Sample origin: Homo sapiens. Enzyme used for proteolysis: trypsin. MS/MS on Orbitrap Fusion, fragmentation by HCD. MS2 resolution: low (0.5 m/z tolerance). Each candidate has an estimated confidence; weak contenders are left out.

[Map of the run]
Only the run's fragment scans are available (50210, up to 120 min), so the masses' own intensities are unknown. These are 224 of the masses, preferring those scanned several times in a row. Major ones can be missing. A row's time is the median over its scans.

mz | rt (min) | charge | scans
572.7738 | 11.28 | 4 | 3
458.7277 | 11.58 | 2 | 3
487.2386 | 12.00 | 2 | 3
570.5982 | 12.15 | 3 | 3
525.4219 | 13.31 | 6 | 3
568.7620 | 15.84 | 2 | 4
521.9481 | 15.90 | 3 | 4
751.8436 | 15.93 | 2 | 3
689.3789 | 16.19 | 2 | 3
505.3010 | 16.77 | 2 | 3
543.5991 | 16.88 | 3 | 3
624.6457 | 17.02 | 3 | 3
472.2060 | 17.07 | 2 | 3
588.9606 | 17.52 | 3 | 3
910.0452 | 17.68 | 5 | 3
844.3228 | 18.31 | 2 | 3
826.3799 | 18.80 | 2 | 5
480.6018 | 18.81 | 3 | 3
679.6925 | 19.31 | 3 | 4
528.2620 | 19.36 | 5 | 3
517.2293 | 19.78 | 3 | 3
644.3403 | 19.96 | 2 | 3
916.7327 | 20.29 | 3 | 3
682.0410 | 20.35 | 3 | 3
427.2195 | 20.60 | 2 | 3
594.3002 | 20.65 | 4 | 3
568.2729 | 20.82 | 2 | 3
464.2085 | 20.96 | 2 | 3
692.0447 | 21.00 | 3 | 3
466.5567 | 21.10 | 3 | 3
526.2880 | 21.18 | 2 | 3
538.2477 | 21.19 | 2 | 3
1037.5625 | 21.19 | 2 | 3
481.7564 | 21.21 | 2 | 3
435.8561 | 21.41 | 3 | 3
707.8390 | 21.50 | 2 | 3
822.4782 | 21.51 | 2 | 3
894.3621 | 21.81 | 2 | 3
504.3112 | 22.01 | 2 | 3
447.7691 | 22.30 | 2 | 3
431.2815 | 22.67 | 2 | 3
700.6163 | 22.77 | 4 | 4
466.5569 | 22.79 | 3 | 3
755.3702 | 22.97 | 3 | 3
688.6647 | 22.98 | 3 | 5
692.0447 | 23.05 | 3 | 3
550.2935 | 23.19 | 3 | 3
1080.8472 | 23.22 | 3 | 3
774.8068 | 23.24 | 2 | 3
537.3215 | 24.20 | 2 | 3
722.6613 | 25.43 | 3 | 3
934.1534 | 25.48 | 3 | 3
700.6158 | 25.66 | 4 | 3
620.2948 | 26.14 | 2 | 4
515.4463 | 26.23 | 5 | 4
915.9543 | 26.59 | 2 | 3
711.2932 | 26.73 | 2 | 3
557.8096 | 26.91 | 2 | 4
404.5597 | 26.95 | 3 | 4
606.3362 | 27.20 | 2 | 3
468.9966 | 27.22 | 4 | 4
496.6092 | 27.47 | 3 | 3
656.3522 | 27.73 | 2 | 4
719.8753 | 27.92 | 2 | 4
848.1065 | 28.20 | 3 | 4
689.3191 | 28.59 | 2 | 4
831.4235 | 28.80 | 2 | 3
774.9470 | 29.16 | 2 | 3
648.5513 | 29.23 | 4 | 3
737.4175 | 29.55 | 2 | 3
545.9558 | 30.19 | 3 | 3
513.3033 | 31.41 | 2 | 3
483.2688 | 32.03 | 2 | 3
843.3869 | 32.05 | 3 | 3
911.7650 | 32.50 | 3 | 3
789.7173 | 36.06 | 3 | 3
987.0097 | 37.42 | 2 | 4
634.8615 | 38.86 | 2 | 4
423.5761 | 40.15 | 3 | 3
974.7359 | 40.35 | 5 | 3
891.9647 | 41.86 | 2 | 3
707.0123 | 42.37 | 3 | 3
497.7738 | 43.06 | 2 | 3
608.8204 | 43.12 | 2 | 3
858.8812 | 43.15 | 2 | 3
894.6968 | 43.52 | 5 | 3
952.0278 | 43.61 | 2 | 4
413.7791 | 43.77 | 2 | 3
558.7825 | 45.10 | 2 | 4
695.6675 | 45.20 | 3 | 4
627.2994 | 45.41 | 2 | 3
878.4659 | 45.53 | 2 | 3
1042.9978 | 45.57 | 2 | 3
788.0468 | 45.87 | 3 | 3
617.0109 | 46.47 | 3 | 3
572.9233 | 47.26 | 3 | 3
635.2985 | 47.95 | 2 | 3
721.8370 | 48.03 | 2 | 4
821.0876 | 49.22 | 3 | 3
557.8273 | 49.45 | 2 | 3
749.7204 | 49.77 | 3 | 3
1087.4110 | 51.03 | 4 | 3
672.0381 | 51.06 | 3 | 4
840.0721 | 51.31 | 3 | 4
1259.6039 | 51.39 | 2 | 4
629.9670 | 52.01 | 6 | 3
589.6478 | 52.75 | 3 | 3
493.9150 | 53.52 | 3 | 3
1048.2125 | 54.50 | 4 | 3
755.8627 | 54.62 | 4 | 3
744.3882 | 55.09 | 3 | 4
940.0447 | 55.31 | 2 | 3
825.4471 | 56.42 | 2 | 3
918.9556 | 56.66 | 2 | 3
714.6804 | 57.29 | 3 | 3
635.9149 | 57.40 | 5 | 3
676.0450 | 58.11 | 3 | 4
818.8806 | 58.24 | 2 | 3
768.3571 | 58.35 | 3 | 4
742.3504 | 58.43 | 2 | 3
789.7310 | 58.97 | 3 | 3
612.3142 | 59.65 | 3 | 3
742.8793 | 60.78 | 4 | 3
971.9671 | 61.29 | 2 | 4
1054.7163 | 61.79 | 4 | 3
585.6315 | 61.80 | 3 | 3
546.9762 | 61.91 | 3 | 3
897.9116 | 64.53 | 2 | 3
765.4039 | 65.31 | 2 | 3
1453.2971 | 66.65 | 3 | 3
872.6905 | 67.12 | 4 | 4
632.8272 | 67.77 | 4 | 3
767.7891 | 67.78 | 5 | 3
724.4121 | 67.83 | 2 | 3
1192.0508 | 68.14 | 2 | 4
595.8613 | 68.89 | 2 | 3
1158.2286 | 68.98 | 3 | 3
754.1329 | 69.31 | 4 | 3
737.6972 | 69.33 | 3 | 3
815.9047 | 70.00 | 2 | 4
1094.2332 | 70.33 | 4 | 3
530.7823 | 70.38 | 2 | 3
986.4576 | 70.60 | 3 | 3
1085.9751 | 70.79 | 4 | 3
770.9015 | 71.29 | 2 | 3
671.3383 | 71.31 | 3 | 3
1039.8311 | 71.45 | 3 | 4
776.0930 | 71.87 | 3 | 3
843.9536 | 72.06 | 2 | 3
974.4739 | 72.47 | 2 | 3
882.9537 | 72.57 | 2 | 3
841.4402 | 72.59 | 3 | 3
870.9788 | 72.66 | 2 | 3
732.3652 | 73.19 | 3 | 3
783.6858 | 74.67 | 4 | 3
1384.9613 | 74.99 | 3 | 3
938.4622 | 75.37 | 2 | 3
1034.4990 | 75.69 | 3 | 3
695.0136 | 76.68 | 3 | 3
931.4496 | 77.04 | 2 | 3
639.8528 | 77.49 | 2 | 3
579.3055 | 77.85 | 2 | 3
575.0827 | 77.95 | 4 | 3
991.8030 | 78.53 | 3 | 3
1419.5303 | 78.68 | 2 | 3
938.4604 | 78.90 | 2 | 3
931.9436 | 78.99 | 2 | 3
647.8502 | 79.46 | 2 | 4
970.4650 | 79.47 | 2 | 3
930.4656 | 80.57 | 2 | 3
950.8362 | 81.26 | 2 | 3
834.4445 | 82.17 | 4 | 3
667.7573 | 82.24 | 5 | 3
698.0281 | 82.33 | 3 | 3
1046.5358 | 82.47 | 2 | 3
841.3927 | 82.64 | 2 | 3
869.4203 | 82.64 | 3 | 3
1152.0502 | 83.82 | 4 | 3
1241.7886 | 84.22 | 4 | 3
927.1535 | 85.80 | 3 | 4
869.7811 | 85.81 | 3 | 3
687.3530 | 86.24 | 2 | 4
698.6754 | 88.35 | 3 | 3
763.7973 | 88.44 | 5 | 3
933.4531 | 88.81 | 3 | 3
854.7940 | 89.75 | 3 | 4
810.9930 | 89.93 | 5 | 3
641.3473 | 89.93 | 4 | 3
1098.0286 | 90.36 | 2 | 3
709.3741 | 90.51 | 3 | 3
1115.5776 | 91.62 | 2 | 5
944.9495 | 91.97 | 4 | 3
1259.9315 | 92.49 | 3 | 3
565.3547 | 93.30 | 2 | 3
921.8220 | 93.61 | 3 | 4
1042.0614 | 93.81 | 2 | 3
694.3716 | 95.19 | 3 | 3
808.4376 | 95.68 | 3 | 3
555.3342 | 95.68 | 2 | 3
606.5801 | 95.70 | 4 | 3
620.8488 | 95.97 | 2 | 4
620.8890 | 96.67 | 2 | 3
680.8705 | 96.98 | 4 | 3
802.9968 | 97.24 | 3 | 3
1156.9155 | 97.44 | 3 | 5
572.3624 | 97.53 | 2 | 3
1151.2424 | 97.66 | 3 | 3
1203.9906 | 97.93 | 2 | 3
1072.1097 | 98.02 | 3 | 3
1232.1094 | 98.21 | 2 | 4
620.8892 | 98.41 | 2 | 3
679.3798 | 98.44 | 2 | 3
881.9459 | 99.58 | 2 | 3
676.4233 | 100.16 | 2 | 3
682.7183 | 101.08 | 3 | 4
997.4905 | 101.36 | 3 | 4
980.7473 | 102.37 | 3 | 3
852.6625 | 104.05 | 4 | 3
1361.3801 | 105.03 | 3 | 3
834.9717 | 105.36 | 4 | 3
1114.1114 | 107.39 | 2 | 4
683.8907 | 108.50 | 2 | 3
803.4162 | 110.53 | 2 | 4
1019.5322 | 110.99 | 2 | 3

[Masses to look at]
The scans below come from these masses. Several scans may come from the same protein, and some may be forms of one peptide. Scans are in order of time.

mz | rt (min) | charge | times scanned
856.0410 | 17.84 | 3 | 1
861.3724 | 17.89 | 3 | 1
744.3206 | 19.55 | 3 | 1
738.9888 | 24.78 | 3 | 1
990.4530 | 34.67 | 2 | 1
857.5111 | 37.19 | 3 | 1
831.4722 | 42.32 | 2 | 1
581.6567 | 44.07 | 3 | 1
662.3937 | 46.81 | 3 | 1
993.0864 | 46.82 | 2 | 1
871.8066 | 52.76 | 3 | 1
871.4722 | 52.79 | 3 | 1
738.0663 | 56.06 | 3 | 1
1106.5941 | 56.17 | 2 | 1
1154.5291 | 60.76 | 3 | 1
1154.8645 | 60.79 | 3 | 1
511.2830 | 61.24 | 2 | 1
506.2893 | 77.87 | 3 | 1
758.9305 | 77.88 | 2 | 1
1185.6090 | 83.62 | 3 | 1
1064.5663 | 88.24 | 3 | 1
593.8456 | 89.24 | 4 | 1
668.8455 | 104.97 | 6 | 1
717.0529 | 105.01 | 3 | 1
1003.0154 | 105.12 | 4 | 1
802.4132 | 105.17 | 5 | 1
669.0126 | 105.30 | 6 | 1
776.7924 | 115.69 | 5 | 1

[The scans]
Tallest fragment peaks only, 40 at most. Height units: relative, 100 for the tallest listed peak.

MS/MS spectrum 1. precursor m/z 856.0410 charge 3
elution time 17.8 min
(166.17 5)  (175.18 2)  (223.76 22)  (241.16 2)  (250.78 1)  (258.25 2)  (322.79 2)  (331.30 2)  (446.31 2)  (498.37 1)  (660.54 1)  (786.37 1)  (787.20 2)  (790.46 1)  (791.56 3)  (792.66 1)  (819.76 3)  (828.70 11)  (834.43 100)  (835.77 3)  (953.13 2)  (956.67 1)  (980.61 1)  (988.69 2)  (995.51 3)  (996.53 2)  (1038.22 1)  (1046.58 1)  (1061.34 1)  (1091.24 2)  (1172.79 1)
Fragment matches: {"175.18": "y1", "331.30": "y2", "166.17": "y2^2", "446.31": "y3", "223.76": "y3^2", "995.51": "b9", "834.43": "y13-H2O^2", "996.53": "b9 isotope"}
Proposed peptide: YRTTSSANNPNLMYQDEC(diox)DRR
Reliability: 0.30
Next best: YRTTSSANNPNLM(diox)YQDECDRR (0.05)
The doubt is over which residue is modified.

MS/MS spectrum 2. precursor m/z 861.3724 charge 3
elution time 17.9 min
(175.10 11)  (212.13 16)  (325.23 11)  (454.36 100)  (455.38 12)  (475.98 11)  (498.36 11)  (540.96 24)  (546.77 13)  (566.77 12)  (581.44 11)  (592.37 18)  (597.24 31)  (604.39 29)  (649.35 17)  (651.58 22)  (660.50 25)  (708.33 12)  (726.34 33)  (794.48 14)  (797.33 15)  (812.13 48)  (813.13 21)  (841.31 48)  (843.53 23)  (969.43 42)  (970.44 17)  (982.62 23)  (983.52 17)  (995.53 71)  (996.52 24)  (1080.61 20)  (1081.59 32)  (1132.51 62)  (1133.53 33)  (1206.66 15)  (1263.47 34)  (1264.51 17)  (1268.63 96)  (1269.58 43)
Fragment matches: {"175.10": "y1", "597.24": "y4", "726.34": "y5", "841.31": "y6", "969.43": "y7", "1132.51": "y8", "566.77": "y8^2", "1263.47": "y9", "794.48": "y12^2", "1081.59": "y18^2", "995.53": "b9", "498.36": "b9^2", "546.77": "b10^2", "1206.66": "b11", "660.50": "b12^2", "708.33": "y5-H2O", "592.37": "b5-NH3", "651.58": "b12-H2O^2", "970.44": "y7 isotope", "996.52": "b9 isotope", "1133.53": "y8 isotope", "1264.51": "y9 isotope"}
Proposed peptide: YRTTSSANNPNLMYQDEC(triox)DRR
Reliability: 0.85

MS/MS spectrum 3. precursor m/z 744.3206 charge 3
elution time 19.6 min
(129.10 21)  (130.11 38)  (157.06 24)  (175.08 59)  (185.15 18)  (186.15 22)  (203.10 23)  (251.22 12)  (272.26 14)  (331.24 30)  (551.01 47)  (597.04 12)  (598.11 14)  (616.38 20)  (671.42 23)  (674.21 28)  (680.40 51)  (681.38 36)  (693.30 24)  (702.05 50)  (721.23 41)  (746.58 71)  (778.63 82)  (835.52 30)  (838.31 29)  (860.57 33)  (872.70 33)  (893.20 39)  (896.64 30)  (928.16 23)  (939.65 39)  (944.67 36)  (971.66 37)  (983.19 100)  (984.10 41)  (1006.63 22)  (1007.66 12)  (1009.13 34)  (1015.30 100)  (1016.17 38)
Fragment matches: {"175.08": "y1", "331.24": "y2", "616.38": "y9^2", "778.63": "y12^2", "835.52": "y13^2", "928.16": "y15^2", "971.66": "y16^2", "1015.30": "y17^2", "203.10": "b2", "893.20": "b16^2", "157.06": "y1-H2O", "185.15": "b2-H2O", "272.26": "b3-H2O"}
Proposed peptide: TTSSANNPNLM(ox)YQDECDRR
Reliability: 0.90

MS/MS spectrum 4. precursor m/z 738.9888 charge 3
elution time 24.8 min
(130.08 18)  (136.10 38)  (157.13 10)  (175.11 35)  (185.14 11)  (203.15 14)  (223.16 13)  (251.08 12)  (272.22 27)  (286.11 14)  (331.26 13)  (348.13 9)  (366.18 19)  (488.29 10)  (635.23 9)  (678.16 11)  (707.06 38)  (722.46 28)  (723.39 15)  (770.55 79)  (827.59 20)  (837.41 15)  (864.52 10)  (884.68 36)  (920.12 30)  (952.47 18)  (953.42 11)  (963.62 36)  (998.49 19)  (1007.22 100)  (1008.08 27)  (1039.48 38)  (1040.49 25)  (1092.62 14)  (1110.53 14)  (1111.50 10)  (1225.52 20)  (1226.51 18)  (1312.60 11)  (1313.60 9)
Against scan 3, this peptide measures about 16.00 Da lighter. Recurring here: scan 3's b2, y1 and y2. Shifted by that mass, divided by the ion's charge: scan 3's y12^2 to 770.55, y13^2 to 827.59, y15^2 to 920.12, y16^2 to 963.62, y17^2 to 1007.22.
Fragment matches: {"175.11": "y1", "331.26": "y2", "678.16": "y5", "770.55": "y12^2", "827.59": "y13^2", "884.68": "y14^2", "920.12": "y15^2", "963.62": "y16^2", "1007.22": "y17^2", "203.15": "b2", "157.13": "y1-H2O", "185.14": "b2-H2O", "272.22": "b3-H2O", "136.10": "immonium Y"}
Proposed peptide: TTSSANNPNLMYQDECDRR
Reliability: 0.99

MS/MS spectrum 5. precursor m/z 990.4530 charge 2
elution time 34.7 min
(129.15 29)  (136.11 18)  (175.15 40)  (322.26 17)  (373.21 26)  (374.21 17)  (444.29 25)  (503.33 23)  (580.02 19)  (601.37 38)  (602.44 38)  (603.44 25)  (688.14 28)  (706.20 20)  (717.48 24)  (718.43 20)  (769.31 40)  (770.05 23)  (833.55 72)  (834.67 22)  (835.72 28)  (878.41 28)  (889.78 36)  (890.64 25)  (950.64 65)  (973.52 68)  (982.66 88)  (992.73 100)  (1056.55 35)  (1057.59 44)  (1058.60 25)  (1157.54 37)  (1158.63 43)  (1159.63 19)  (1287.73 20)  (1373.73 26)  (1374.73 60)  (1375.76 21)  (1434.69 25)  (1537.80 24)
Fragment matches: {"503.33": "y4", "602.44": "y5", "717.48": "y6", "1056.55": "y9", "1157.54": "y10", "1373.73": "y12", "769.31": "y13^2", "889.78": "y16^2", "373.21": "b4", "444.29": "b5", "175.15": "y1 or a2", "136.11": "immonium Y"}
Proposed peptide: DSLGAYSETHSDDVTQVR
Reliability: 0.99

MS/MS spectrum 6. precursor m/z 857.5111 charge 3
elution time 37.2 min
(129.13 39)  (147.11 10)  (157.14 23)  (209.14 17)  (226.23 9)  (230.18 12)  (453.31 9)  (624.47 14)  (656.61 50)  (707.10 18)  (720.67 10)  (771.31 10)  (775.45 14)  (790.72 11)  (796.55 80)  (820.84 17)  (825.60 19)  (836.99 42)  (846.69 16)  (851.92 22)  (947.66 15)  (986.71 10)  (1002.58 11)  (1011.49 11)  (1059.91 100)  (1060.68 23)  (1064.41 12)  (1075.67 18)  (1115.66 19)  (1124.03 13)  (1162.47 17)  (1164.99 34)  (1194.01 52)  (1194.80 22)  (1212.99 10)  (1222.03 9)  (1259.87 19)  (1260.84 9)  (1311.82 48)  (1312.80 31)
Fragment matches: {"147.11": "y1", "1115.66": "y10", "1311.82": "y12", "656.61": "y12^2", "720.67": "y13^2", "771.31": "y14^2", "820.84": "y15^2", "1194.01": "y22^2", "796.55": "y22^3", "1259.87": "b12", "453.31": "b13^3", "1064.41": "b20^2", "1162.47": "b22^2", "775.45": "b22^3", "1212.99": "b23^2", "129.13": "y1-H2O", "230.18": "y2-H2O", "157.14": "a2", "851.92": "prec-H2O^3", "1260.84": "b12 isotope", "1312.80": "y12 isotope"}
Proposed peptide: AIPVTRPVPVTKPVTVSRPMPVTK
Reliability: 0.90

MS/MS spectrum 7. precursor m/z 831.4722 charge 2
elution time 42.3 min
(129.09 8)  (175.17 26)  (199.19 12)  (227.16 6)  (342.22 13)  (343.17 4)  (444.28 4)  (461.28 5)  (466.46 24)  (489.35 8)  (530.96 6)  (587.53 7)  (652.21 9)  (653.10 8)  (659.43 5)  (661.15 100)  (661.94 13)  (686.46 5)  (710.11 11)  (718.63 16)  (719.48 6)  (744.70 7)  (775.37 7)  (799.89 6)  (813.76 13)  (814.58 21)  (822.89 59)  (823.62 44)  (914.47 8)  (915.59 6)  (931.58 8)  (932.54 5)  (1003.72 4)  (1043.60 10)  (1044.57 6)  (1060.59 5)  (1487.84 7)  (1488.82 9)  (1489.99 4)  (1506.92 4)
Fragment matches: {"175.17": "y1", "444.28": "y3", "659.43": "y5", "931.58": "y8", "466.46": "y8^2", "1060.59": "y9", "530.96": "y9^2", "587.53": "y10^2", "661.15": "y11^2", "718.63": "y12^2", "227.16": "b2", "342.22": "b3", "489.35": "b4", "1003.72": "b9", "1487.84": "b13", "914.47": "y8-NH3", "1043.60": "y9-NH3", "199.19": "a2", "461.28": "a4", "822.89": "prec-H2O^2", "932.54": "y8 isotope", "1044.57": "y9-NH3 isotope"}
Proposed peptide: LIDFLESGKTNLRR
Reliability: 0.99

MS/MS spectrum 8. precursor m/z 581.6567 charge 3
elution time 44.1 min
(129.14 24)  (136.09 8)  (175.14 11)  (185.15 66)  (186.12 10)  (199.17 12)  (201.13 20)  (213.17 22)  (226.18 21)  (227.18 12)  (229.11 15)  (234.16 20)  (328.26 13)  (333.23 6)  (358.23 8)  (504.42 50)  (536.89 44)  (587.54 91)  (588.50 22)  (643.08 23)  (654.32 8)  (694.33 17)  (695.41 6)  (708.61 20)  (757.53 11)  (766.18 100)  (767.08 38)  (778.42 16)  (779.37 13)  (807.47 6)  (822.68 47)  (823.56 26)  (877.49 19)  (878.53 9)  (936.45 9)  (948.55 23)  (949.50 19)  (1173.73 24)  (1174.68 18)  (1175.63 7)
Fragment matches: {"234.16": "y2", "333.23": "y3", "778.42": "y7", "877.49": "y8", "948.55": "y9", "1173.73": "y11", "587.54": "y11^2", "708.61": "y13^2", "766.18": "y14^2", "822.68": "y15^2", "213.17": "b2", "328.26": "b3", "129.14": "y1-H2O", "643.08": "y12-H2O^2", "185.15": "a2", "878.53": "y8 isotope", "1174.68": "y11 isotope"}
Proposed peptide: VLDLEPKAVTDQTVSK
Reliability: 0.99

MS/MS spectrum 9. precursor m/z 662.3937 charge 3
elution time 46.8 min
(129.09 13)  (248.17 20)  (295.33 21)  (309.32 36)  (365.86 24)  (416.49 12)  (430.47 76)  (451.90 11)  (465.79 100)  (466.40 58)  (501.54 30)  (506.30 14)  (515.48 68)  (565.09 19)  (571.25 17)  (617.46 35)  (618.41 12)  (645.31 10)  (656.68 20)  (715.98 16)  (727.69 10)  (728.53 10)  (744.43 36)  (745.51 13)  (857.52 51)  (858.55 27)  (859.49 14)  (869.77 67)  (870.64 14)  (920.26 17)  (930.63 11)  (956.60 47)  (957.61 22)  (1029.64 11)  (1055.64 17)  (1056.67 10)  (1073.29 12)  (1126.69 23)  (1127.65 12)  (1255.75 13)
Fragment matches: {"248.17": "y2", "744.43": "y7", "857.52": "y8", "956.60": "y9", "1055.64": "y10", "1126.69": "y11", "1255.75": "y12", "617.46": "b5", "309.32": "b5^2", "365.86": "b6^2", "430.47": "b7^2", "930.63": "b8", "465.79": "b8^2", "1029.64": "b9", "515.48": "b9^2", "565.09": "b10^2", "869.77": "b16^2", "920.26": "b17^2", "129.09": "y1-H2O", "506.30": "b9-H2O^2", "656.68": "prec-H2O^3", "618.41": "b5 isotope", "745.51": "y7 isotope", "957.61": "y9 isotope", "1056.67": "y10 isotope", "1127.65": "y11 isotope"}
Proposed peptide: IRLPHLEAVVIGRGPETK
Reliability: 0.99

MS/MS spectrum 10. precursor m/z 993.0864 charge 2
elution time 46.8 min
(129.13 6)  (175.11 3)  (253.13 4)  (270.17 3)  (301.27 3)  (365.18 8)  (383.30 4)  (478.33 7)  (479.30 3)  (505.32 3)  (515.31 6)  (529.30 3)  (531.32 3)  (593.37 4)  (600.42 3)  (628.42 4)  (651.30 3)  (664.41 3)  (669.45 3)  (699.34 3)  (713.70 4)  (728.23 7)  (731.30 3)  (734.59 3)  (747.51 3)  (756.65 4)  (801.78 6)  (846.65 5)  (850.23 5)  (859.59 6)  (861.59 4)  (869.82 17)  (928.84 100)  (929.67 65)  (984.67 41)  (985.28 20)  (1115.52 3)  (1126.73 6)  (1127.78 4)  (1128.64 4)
Fragment matches: {"531.32": "y5", "1126.73": "y11", "628.42": "y12^2", "270.17": "b2", "383.30": "b3", "859.59": "b7", "869.82": "b16^2", "129.13": "y1-H2O", "669.45": "y6-H2O", "253.13": "b2-NH3", "365.18": "b3-H2O", "600.42": "b5-NH3", "1127.78": "y11 isotope"}
Proposed peptide: IRLPHLEAVVIGRGPETK
Reliability: 0.99

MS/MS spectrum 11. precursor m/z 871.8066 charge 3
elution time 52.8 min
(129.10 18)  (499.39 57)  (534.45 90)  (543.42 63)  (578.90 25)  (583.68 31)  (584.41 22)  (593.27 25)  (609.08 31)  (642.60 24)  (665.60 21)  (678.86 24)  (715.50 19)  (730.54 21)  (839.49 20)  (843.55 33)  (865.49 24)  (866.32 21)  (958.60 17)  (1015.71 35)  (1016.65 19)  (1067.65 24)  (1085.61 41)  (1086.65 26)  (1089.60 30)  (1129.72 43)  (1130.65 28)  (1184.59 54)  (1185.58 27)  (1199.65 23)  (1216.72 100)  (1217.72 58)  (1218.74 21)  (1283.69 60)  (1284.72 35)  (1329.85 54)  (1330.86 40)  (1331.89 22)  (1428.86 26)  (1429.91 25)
Fragment matches: {"730.54": "y6", "843.55": "y7", "958.60": "y8", "1015.71": "y9", "1129.72": "y10", "1216.72": "y11", "609.08": "y11^2", "1329.85": "y12", "665.60": "y12^2", "1428.86": "y13", "1085.61": "b10", "543.42": "b10^2", "1184.59": "b11", "593.27": "b11^2", "1283.69": "b12", "642.60": "b12^2", "129.10": "y1-H2O", "1199.65": "y11-NH3", "1067.65": "b10-H2O", "1016.65": "y9 isotope", "1086.65": "b10 isotope", "1130.65": "y10 isotope", "1185.58": "b11 isotope", "1217.72": "y11 isotope", "1284.72": "b12 isotope", "1330.86": "y12 isotope", "1429.91": "y13 isotope"}
Proposed peptide: LEERGVAENSVVISNGDINLSLRK at M+1
Reliability: 0.90

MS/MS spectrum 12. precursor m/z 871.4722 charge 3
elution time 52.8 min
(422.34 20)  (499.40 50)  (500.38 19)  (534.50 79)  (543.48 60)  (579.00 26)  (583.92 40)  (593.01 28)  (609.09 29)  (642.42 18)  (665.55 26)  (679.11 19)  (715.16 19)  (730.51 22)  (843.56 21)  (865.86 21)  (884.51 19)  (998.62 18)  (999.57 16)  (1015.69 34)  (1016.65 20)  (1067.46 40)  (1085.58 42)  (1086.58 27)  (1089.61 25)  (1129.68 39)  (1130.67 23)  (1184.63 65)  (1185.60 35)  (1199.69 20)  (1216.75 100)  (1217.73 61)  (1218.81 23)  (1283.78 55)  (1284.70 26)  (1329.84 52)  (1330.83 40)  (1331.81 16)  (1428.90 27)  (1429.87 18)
Fragment matches: {"730.51": "y6", "843.56": "y7", "422.34": "y7^2", "1015.69": "y9", "1129.68": "y10", "1216.75": "y11", "609.09": "y11^2", "1329.84": "y12", "665.55": "y12^2", "1428.90": "y13", "715.16": "y13^2", "884.51": "b8", "1085.58": "b10", "543.48": "b10^2", "1184.63": "b11", "593.01": "b11^2", "1283.78": "b12", "642.42": "b12^2", "1199.69": "y11-NH3", "998.62": "b9 or y9-NH3", "865.86": "prec-H2O^3", "1016.65": "y9 isotope", "1086.58": "b10 isotope", "1130.67": "y10 isotope", "1185.60": "b11 isotope", "1217.73": "y11 isotope", "1284.70": "b12 isotope", "1330.83": "y12 isotope", "1429.87": "y13 isotope"}
Proposed peptide: LEERGVAENSVVISNGDINLSLRK
Reliability: 0.90

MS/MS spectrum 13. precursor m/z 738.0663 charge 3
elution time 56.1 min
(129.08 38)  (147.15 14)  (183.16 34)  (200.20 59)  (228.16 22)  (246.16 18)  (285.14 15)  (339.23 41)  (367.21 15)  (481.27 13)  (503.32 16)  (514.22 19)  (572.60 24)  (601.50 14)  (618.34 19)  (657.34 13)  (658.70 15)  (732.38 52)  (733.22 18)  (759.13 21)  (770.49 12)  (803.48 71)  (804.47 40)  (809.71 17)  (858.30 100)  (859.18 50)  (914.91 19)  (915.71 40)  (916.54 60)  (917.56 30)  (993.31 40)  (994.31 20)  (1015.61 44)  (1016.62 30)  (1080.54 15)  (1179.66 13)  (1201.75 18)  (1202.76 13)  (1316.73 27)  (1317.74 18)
Fragment matches: {"147.15": "y1", "246.16": "y2", "503.32": "y4", "618.34": "y5", "803.48": "y7", "916.54": "y8", "1015.61": "y9", "1201.75": "y11", "601.50": "y11^2", "1316.73": "y12", "658.70": "y12^2", "759.13": "y14^2", "809.71": "y15^2", "858.30": "y16^2", "572.60": "y16^3", "914.91": "y17^2", "993.31": "y19^2", "228.16": "b2", "285.14": "b3", "129.08": "y1-H2O", "367.21": "b4-NH3", "481.27": "b5-NH3", "1080.54": "b11-H2O", "1179.66": "b12-H2O", "200.20": "a2", "732.38": "prec-H2O^3", "804.47": "y7 isotope", "917.56": "y8 isotope", "1016.62": "y9 isotope", "1202.76": "y11 isotope", "1317.74": "y12 isotope"}
Proposed peptide: QVGVNPTSIDSVVIGKDQEVK
Reliability: 0.99

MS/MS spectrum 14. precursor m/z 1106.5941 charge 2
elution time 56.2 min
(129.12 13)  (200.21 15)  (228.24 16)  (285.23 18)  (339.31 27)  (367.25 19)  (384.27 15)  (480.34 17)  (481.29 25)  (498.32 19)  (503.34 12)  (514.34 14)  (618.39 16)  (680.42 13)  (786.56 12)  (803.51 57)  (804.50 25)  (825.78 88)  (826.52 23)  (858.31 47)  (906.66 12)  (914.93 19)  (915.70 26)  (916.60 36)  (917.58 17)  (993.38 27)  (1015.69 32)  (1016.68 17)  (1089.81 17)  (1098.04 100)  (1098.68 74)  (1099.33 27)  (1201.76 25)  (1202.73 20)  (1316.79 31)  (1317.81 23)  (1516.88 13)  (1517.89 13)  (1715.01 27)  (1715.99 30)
The same neutral mass as scan 13, at another charge and at about the same time. The peaks in common include scan 13's y7, y8, y9, y11, y12, y16^2, y17^2 and y19^2.
Fragment matches: {"503.34": "y4", "618.39": "y5", "803.51": "y7", "916.60": "y8", "1015.69": "y9", "1201.76": "y11", "1316.79": "y12", "1516.88": "y14", "1715.01": "y16", "858.31": "y16^2", "914.93": "y17^2", "993.38": "y19^2", "228.24": "b2", "285.23": "b3", "384.27": "b4", "498.32": "b5", "1098.68": "b11", "129.12": "y1-H2O", "786.56": "y7-NH3", "367.25": "b4-NH3", "480.34": "b5-H2O", "481.29": "b5-NH3", "200.21": "a2", "1098.04": "prec-H2O^2", "804.50": "y7 isotope", "917.58": "y8 isotope", "1016.68": "y9 isotope", "1202.73": "y11 isotope", "1317.81": "y12 isotope", "1517.89": "y14 isotope", "1715.99": "y16 isotope"}
Proposed peptide: QVGVNPTSIDSVVIGKDQEVK
Reliability: 0.99

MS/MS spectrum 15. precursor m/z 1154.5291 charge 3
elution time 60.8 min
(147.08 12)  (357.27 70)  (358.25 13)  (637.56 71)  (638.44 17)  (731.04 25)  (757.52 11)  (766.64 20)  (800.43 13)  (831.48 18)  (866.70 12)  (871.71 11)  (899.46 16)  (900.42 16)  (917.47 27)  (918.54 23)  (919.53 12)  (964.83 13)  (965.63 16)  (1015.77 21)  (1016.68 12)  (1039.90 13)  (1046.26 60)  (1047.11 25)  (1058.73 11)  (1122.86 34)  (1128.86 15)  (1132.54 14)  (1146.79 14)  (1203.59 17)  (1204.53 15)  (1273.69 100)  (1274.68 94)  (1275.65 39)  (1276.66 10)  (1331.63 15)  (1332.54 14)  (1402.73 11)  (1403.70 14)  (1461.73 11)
Fragment matches: {"147.08": "y1", "357.27": "y3", "831.48": "y8", "918.54": "y9", "1273.69": "y13", "637.56": "y13^2", "1402.73": "y14", "1039.90": "y31^3", "1132.54": "b11", "1203.59": "b12", "1331.63": "b13", "731.04": "b14^2", "766.64": "b15^2", "866.70": "b17^2", "757.52": "y7-NH3 or b15-H2O^2", "358.25": "y3 isotope", "919.53": "y9 isotope", "1204.53": "b12 isotope", "1274.68": "y13 isotope", "1332.54": "b13 isotope"}
Proposed peptide: SGNSDSIERDAAQEAEAGTGLEPGSNSGQCSVPLK
Reliability: 0.90

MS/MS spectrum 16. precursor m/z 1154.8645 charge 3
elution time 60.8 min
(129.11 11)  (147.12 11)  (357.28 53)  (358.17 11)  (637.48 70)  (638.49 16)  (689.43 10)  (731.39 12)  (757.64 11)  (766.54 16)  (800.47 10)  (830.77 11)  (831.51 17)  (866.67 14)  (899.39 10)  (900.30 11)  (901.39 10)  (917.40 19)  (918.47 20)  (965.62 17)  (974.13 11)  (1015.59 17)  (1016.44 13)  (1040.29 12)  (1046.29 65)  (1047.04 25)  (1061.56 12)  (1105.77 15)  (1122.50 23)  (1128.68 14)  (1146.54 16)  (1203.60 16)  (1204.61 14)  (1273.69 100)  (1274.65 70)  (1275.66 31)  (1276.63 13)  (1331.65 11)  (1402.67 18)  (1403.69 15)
Fragment matches: {"147.12": "y1", "357.28": "y3", "831.51": "y8", "918.47": "y9", "1273.69": "y13", "637.48": "y13^2", "1402.67": "y14", "1061.56": "b10", "1203.60": "b12", "1331.65": "b13", "766.54": "b15^2", "830.77": "b16^2", "866.67": "b17^2", "974.13": "b20^2", "129.11": "y1-H2O", "1015.59": "y10-NH3", "358.17": "y3 isotope", "1016.44": "y10-NH3 isotope", "1204.61": "b12 isotope", "1274.65": "y13 isotope", "1403.69": "y14 isotope"}
Proposed peptide: SGNSDSIERDAAQEAEAGTGLEPGSNSGQCSVPLK at M+1
Reliability: 0.90

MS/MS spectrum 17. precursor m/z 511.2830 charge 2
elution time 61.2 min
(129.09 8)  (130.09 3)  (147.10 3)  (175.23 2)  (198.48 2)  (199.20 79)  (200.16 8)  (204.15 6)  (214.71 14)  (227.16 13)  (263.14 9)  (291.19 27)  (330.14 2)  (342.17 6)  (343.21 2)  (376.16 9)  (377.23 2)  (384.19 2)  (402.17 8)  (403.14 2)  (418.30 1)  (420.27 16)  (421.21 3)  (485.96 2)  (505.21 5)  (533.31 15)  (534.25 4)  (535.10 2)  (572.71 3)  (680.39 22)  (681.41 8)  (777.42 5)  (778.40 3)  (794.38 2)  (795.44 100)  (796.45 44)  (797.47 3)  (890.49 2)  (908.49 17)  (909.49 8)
Relative to scan 7, this peptide measures about 640.38 Da lighter. The peaks in common include that scan's b2 and b3. Moved by the same mass: scan 7's y8 to 291.19 (y3 here), y9 to 420.27 (y4 here).
Fragment matches: {"147.10": "y1", "204.15": "y2", "291.19": "y3", "420.27": "y4", "533.31": "y5", "680.39": "y6", "795.44": "y7", "908.49": "y8", "227.16": "b2", "342.17": "b3", "129.09": "y1-H2O", "402.17": "y4-H2O", "777.42": "y7-H2O", "890.49": "y8-H2O", "199.20": "a2", "421.21": "y4 isotope", "534.25": "y5 isotope", "681.41": "y6 isotope", "796.45": "y7 isotope", "909.49": "y8 isotope"}
Proposed peptide: LIDFLESGK
Reliability: 0.99

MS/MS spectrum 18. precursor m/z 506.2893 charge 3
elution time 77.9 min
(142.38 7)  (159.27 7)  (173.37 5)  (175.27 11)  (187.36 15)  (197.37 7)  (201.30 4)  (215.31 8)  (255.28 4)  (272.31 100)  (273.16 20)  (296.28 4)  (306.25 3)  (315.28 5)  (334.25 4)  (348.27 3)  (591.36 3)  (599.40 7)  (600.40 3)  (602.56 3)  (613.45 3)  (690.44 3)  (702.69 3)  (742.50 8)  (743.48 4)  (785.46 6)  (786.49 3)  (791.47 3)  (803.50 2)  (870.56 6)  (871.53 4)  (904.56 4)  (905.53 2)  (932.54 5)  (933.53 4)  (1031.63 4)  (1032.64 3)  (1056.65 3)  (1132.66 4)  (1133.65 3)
Fragment matches: {"175.27": "y1", "272.31": "y2", "613.45": "y5", "742.50": "y6", "870.56": "y7", "1056.65": "y8", "602.56": "y9^2", "702.69": "y11^2", "215.31": "b2", "904.56": "b7", "255.28": "y2-NH3", "296.28": "b3-H2O", "187.36": "a2", "159.27": "immonium W", "743.48": "y6 isotope", "871.53": "y7 isotope", "905.53": "b7 isotope"}
Proposed peptide: ITVFWKELIDPR
Reliability: 0.99

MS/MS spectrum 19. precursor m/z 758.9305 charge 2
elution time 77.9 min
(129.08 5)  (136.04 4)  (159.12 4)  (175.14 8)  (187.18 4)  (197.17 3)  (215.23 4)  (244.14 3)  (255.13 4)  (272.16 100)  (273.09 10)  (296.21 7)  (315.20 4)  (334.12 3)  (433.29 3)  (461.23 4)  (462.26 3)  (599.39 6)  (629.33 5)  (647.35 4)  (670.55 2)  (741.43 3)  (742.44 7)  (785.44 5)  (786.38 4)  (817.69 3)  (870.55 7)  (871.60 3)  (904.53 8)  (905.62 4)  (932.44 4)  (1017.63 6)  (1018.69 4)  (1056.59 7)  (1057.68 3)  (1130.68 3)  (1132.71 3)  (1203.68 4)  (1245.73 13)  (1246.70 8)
The same neutral mass as scan 18, at another charge and at about the same time. Recurring here: that scan's b2, b7, y1, y2, y6, y7 and y8.
Fragment matches: {"175.14": "y1", "272.16": "y2", "742.44": "y6", "870.55": "y7", "1056.59": "y8", "1203.68": "y9", "215.23": "b2", "461.23": "b4", "647.35": "b5", "904.53": "b7", "1017.63": "b8", "1130.68": "b9", "1245.73": "b10", "255.13": "y2-NH3", "197.17": "b2-H2O", "296.21": "b3-H2O", "629.33": "b5-H2O", "187.18": "a2", "433.29": "a4", "159.12": "immonium W", "871.60": "y7 isotope", "905.62": "b7 isotope", "1018.69": "b8 isotope", "1057.68": "y8 isotope", "1246.70": "b10 isotope"}
Proposed peptide: ITVFWKELIDPR
Reliability: 0.99

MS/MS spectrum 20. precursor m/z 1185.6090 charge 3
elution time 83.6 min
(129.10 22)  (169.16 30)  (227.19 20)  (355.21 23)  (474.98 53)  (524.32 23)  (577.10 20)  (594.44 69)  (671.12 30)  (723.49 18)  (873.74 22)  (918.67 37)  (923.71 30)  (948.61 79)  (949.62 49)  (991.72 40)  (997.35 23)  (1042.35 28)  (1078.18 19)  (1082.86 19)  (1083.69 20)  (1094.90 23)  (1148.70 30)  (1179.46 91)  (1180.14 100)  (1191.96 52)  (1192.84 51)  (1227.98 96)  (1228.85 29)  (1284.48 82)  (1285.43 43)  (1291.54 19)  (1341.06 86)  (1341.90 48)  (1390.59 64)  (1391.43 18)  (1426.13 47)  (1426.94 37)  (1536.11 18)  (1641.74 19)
Fragment matches: {"577.10": "y10^2", "671.12": "y12^2", "991.72": "y19^2", "1042.35": "y20^2", "1191.96": "y23^2", "1227.98": "y24^2", "1284.48": "y25^2", "1390.59": "y27^2", "1426.13": "y28^2", "1536.11": "y30^2", "1641.74": "y32^2", "1094.90": "y32^3", "524.32": "b6-NH3", "1083.69": "b11-NH3", "1291.54": "b27-H2O^2", "1179.46": "prec-H2O^3"}
Proposed peptide: QGSPNGYAVLLATQATPSGLGTEGMPTVEPGLQRR at M+1
Reliability: 0.70
Next best: QGSPNGYAVLLATQATPSGLGTEGMPTVEPGLQ(deam)RR (0.15)
A deamidated peptide is hard to tell from a heavier isotope of the unmodified one.

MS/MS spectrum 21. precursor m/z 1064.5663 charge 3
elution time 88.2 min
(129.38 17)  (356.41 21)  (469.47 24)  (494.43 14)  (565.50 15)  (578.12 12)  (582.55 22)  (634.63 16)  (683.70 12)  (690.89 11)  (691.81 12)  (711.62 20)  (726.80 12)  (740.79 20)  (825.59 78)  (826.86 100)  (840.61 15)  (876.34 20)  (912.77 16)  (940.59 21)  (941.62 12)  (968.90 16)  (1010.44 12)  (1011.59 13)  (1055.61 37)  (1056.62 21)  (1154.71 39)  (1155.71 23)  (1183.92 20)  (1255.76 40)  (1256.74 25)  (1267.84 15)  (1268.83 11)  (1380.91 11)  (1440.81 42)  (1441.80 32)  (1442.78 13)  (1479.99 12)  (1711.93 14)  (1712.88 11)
Fragment matches: {"494.43": "y4", "565.50": "y5", "825.59": "y7", "940.59": "y8", "1055.61": "y9", "1154.71": "y10", "1255.76": "y11", "1440.81": "y13", "1711.93": "y16", "356.41": "b3", "469.47": "b4", "582.55": "b5", "711.62": "b6", "840.61": "b7", "1267.84": "b11", "634.63": "b11^2", "1380.91": "b12", "690.89": "b12^2", "1479.99": "b13", "740.79": "b13^2", "826.86": "b15^2", "968.90": "b18^2", "1183.92": "b22^2", "578.12": "b10^2 or y10^2", "876.34": "b16^2 or b24^3", "1010.44": "b19-H2O^2 or y19-H2O^2", "941.62": "y8 isotope", "1056.62": "y9 isotope", "1155.71": "y10 isotope", "1256.74": "y11 isotope", "1268.83": "b11 isotope", "1441.80": "y13 isotope", "1712.88": "y16 isotope"}
Proposed peptide: KNIILEEGKEILVGDVGQTVDDPYATFVK at M+1
Reliability: 0.80
Next best: KNIILEEGKEILVGDVGQ(deam)TVDDPYATFVK (0.05)
A deamidated peptide is hard to tell from a heavier isotope of the unmodified one.

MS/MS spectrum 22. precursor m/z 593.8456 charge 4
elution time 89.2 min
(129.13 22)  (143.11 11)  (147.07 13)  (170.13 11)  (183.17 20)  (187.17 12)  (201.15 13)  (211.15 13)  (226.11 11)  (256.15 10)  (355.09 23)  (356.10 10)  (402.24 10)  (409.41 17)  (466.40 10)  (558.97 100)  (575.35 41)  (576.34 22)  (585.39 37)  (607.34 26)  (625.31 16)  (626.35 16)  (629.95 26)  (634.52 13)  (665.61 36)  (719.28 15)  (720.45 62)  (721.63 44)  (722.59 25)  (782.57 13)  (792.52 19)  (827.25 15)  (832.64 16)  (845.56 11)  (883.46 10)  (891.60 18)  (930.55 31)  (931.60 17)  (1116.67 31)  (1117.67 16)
Fragment matches: {"147.07": "y1", "183.17": "y3^2", "792.52": "y7", "891.60": "y8", "1116.67": "y10", "558.97": "y10^2", "629.95": "y12^2", "665.61": "y13^2", "827.25": "y16^2", "883.46": "y17^2", "607.34": "b5", "720.45": "b6", "409.41": "b7^2", "930.55": "b8", "129.13": "y1-H2O", "226.11": "b2-H2O", "931.60": "b8 isotope", "1117.67": "y10 isotope"}
Proposed peptide: KDYSLLPLLAAAPQVGEKIAFK
Reliability: 0.99

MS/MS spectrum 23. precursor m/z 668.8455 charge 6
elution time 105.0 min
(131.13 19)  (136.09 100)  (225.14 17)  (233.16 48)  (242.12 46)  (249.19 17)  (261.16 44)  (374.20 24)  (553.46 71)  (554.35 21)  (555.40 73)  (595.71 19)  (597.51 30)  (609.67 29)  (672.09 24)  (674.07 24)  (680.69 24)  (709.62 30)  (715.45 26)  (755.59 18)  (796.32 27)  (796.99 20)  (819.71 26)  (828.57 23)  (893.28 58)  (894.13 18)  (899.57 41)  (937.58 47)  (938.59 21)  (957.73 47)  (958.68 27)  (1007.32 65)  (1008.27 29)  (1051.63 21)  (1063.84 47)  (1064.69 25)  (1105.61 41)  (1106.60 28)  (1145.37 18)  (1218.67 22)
Fragment matches: {"937.58": "y8", "1051.63": "y9", "819.71": "y14^2", "893.28": "y15^2", "957.73": "y16^2", "1007.32": "y17^2", "672.09": "y17^3", "1063.84": "y18^2", "709.62": "y18^3", "1145.37": "y19^2", "796.32": "y20^3", "242.12": "b2", "609.67": "b11^2", "674.07": "b12^2", "225.14": "b2-NH3", "136.09": "immonium Y", "938.59": "y8 isotope"}
Proposed peptide: LQPGQVLHMVNELYPYIVEFEEEAKNPGLETHRK
Reliability: 0.90

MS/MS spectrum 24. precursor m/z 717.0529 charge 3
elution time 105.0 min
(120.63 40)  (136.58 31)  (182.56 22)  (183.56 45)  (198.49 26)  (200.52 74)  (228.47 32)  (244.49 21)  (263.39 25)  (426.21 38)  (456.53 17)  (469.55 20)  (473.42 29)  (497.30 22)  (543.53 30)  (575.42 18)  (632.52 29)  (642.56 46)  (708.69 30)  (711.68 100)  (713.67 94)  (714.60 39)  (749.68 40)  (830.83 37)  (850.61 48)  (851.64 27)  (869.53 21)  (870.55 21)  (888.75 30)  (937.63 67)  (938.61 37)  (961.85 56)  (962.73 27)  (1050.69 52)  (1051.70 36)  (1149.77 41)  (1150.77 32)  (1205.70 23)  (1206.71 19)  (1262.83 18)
Fragment matches: {"456.53": "y4", "543.53": "y5", "642.56": "y6", "850.61": "y8", "937.63": "y9", "469.55": "y9^2", "1050.69": "y10", "1149.77": "y11", "575.42": "y11^2", "1262.83": "y12", "830.83": "y15^2", "961.85": "y17^2", "473.42": "b4-NH3", "869.53": "b7-H2O", "713.67": "y13^2 or y7", "851.64": "y8 isotope", "938.61": "y9 isotope", "1051.70": "y10 isotope", "1150.77": "y11 isotope"}
Proposed peptide: QVFDYAYIVLSHAVSPLAR
Reliability: 0.99

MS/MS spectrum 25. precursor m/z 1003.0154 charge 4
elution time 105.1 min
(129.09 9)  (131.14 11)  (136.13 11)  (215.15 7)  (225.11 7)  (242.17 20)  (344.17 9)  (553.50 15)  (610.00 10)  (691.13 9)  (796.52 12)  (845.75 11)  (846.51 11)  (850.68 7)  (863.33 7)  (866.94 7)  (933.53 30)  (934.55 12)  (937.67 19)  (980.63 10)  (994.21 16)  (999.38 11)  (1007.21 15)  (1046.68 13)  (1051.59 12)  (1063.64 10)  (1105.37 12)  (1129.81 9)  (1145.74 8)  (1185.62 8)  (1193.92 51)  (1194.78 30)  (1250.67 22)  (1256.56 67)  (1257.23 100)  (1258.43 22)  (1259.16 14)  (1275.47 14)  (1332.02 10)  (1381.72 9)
Fragment matches: {"937.67": "y8", "1051.59": "y9", "1007.21": "y17^2", "1063.64": "y18^2", "1193.92": "y20^2", "796.52": "y20^3", "1275.47": "y21^2", "850.68": "y21^3", "1332.02": "y22^2", "1256.56": "y32^3", "242.17": "b2", "129.09": "y1-H2O", "225.11": "b2-NH3", "1250.67": "y11 or b21^2", "136.13": "immonium Y"}
Proposed peptide: LQPGQVLHMVNELYPYIVEFEEEAKNPGLETHRK at M+1
Reliability: 0.90

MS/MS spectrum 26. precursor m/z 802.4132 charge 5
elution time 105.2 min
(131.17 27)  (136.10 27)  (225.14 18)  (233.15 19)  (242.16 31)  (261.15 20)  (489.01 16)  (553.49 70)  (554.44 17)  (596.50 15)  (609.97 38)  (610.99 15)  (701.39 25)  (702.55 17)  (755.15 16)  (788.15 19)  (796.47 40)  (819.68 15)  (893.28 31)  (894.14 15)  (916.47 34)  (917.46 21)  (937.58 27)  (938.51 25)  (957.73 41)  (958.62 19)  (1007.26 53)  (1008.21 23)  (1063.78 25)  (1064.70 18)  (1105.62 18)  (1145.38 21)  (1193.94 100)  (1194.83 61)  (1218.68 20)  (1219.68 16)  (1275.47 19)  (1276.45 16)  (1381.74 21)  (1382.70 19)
Same neutral mass as scan 23, in a different charge state and at about the same time. Shared peaks include scan 23's y8, y14^2, y15^2, y16^2, y17^2, y18^2, y19^2 and y20^3.
Fragment matches: {"937.58": "y8", "755.15": "y13^2", "819.68": "y14^2", "893.28": "y15^2", "957.73": "y16^2", "1007.26": "y17^2", "1063.78": "y18^2", "1145.38": "y19^2", "1193.94": "y20^2", "796.47": "y20^3", "1275.47": "y21^2", "242.16": "b2", "225.14": "b2-NH3", "136.10": "immonium Y"}
Proposed peptide: LQPGQVLHMVNELYPYIVEFEEEAKNPGLETHRK
Reliability: 0.90

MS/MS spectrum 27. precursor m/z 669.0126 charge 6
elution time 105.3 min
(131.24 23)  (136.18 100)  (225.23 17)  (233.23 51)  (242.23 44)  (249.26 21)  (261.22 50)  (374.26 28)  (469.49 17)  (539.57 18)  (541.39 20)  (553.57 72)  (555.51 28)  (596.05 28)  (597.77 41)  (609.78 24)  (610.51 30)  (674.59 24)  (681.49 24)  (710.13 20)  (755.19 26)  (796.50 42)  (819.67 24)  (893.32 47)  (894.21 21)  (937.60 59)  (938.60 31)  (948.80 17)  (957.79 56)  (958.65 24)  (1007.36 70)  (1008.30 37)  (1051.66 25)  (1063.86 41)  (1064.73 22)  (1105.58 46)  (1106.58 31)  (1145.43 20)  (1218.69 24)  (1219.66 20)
Fragment matches: {"541.39": "y4", "937.60": "y8", "469.49": "y8^2", "1051.66": "y9", "755.19": "y13^2", "819.67": "y14^2", "893.32": "y15^2", "957.79": "y16^2", "1007.36": "y17^2", "1063.86": "y18^2", "1145.43": "y19^2", "796.50": "y20^3", "242.23": "b2", "609.78": "b11^2", "225.23": "b2-NH3", "136.18": "immonium Y", "938.60": "y8 isotope"}
Proposed peptide: LQPGQVLHMVNELYPYIVEFEEEAKNPGLETHRK at M+1
Reliability: 0.80
Next best: LQPGQVLHMVN(deam)ELYPYIVEFEEEAKNPGLETHRK (0.05)
A deamidated peptide is hard to tell from a heavier isotope of the unmodified one.

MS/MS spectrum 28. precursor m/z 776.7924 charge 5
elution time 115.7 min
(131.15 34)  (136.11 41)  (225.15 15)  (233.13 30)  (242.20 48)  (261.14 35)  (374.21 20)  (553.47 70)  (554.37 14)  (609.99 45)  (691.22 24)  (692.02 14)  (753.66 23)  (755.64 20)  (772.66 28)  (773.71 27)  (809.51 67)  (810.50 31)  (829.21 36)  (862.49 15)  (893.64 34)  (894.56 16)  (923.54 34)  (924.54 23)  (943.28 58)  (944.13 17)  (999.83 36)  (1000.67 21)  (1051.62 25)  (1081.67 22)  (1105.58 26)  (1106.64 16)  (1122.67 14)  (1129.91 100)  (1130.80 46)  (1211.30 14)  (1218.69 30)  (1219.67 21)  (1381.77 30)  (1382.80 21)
Against scan 23, this peptide measures about 128.10 Da lighter. Recurring here: that scan's b2. Shifted by that mass, divided by the ion's charge: scan 23's y8 to 809.51 (y7 here), y9 to 923.54 (y8 here), y14^2 to 755.64 (y13^2 here), y15^2 to 829.21 (y14^2 here), y16^2 to 893.64 (y15^2 here).
Fragment matches: {"809.51": "y7", "923.54": "y8", "1051.62": "y9", "1122.67": "y10", "691.22": "y12^2", "755.64": "y13^2", "829.21": "y14^2", "893.64": "y15^2", "943.28": "y16^2", "999.83": "y17^2", "1129.91": "y19^2", "753.66": "y19^3", "1211.30": "y20^2", "242.20": "b2", "1105.58": "y10-NH3", "225.15": "b2-NH3", "136.11": "immonium Y", "810.50": "y7 isotope", "924.54": "y8 isotope", "1106.64": "y10-NH3 isotope"}
Proposed peptide: LQPGQVLHMVNELYPYIVEFEEEAKNPGLETHR
Reliability: 0.90

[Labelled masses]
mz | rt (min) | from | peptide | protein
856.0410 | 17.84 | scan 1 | YRTTSSANNPNLMYQDEC(diox)DRR (only a guess) | DDX17, if the peptide is right
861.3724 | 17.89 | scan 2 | YRTTSSANNPNLMYQDEC(triox)DRR | DDX17
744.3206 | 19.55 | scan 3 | TTSSANNPNLM(ox)YQDECDRR | DDX17
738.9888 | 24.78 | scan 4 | TTSSANNPNLMYQDECDRR | DDX17
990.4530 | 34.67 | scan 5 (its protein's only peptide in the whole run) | DSLGAYSETHSDDVTQVR | WDR89 (rests on one peptide)
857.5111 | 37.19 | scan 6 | AIPVTRPVPVTKPVTVSRPMPVTK | ZNF512B
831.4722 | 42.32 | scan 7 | LIDFLESGKTNLRR | DDX17
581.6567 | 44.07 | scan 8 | VLDLEPKAVTDQTVSK | COIL
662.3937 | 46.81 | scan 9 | IRLPHLEAVVIGRGPETK | APTX
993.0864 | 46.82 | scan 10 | IRLPHLEAVVIGRGPETK | APTX
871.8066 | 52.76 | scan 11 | LEERGVAENSVVISNGDINLSLRK at M+1 | COIL
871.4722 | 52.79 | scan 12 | LEERGVAENSVVISNGDINLSLRK | COIL
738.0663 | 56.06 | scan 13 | QVGVNPTSIDSVVIGKDQEVK | APTX
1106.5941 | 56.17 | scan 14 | QVGVNPTSIDSVVIGKDQEVK | APTX
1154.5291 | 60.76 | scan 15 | SGNSDSIERDAAQEAEAGTGLEPGSNSGQCSVPLK | APTX
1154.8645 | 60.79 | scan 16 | SGNSDSIERDAAQEAEAGTGLEPGSNSGQCSVPLK at M+1 | APTX
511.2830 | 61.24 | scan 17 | LIDFLESGK | DDX17
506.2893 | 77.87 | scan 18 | ITVFWKELIDPR | COIL
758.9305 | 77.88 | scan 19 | ITVFWKELIDPR | COIL
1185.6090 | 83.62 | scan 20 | QGSPNGYAVLLATQATPSGLGTEGMPTVEPGLQRR at M+1 (uncertain) | RBM15B
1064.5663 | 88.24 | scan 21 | KNIILEEGKEILVGDVGQTVDDPYATFVK at M+1 (uncertain) | CFL1
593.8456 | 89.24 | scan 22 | KDYSLLPLLAAAPQVGEKIAFK | COIL
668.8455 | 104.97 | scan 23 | LQPGQVLHMVNELYPYIVEFEEEAKNPGLETHRK | APTX
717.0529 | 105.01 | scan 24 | QVFDYAYIVLSHAVSPLAR | TENT4A
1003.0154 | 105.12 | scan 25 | LQPGQVLHMVNELYPYIVEFEEEAKNPGLETHRK at M+1 | APTX
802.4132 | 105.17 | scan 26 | LQPGQVLHMVNELYPYIVEFEEEAKNPGLETHRK | APTX
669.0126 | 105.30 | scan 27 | LQPGQVLHMVNELYPYIVEFEEEAKNPGLETHRK at M+1 (uncertain) | APTX
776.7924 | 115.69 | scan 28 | LQPGQVLHMVNELYPYIVEFEEEAKNPGLETHR | APTX

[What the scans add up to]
- Scans 2, 3, 4, 7 and 17: 4 peptides of Probable ATP-dependent RNA helicase DDX17 (DDX17, Q92841). These scans cover residues 305-318 and 567-587 of its 729 residues. Scan 1 may belong here too.
- Scans 8, 11, 12, 18, 19 and 22: 4 peptides of Coilin (COIL, P38432). These scans cover residues 85-108, 145-160, 459-480 and 550-561 of its 576 residues.
- Scans 9, 10, 13, 14, 15, 16, 23, 25, 26, 27 and 28: 5 peptides of Aprataxin (APTX, Q7Z2E3). These scans cover residues 31-48, 74-128 and 132-166 of its 356 residues.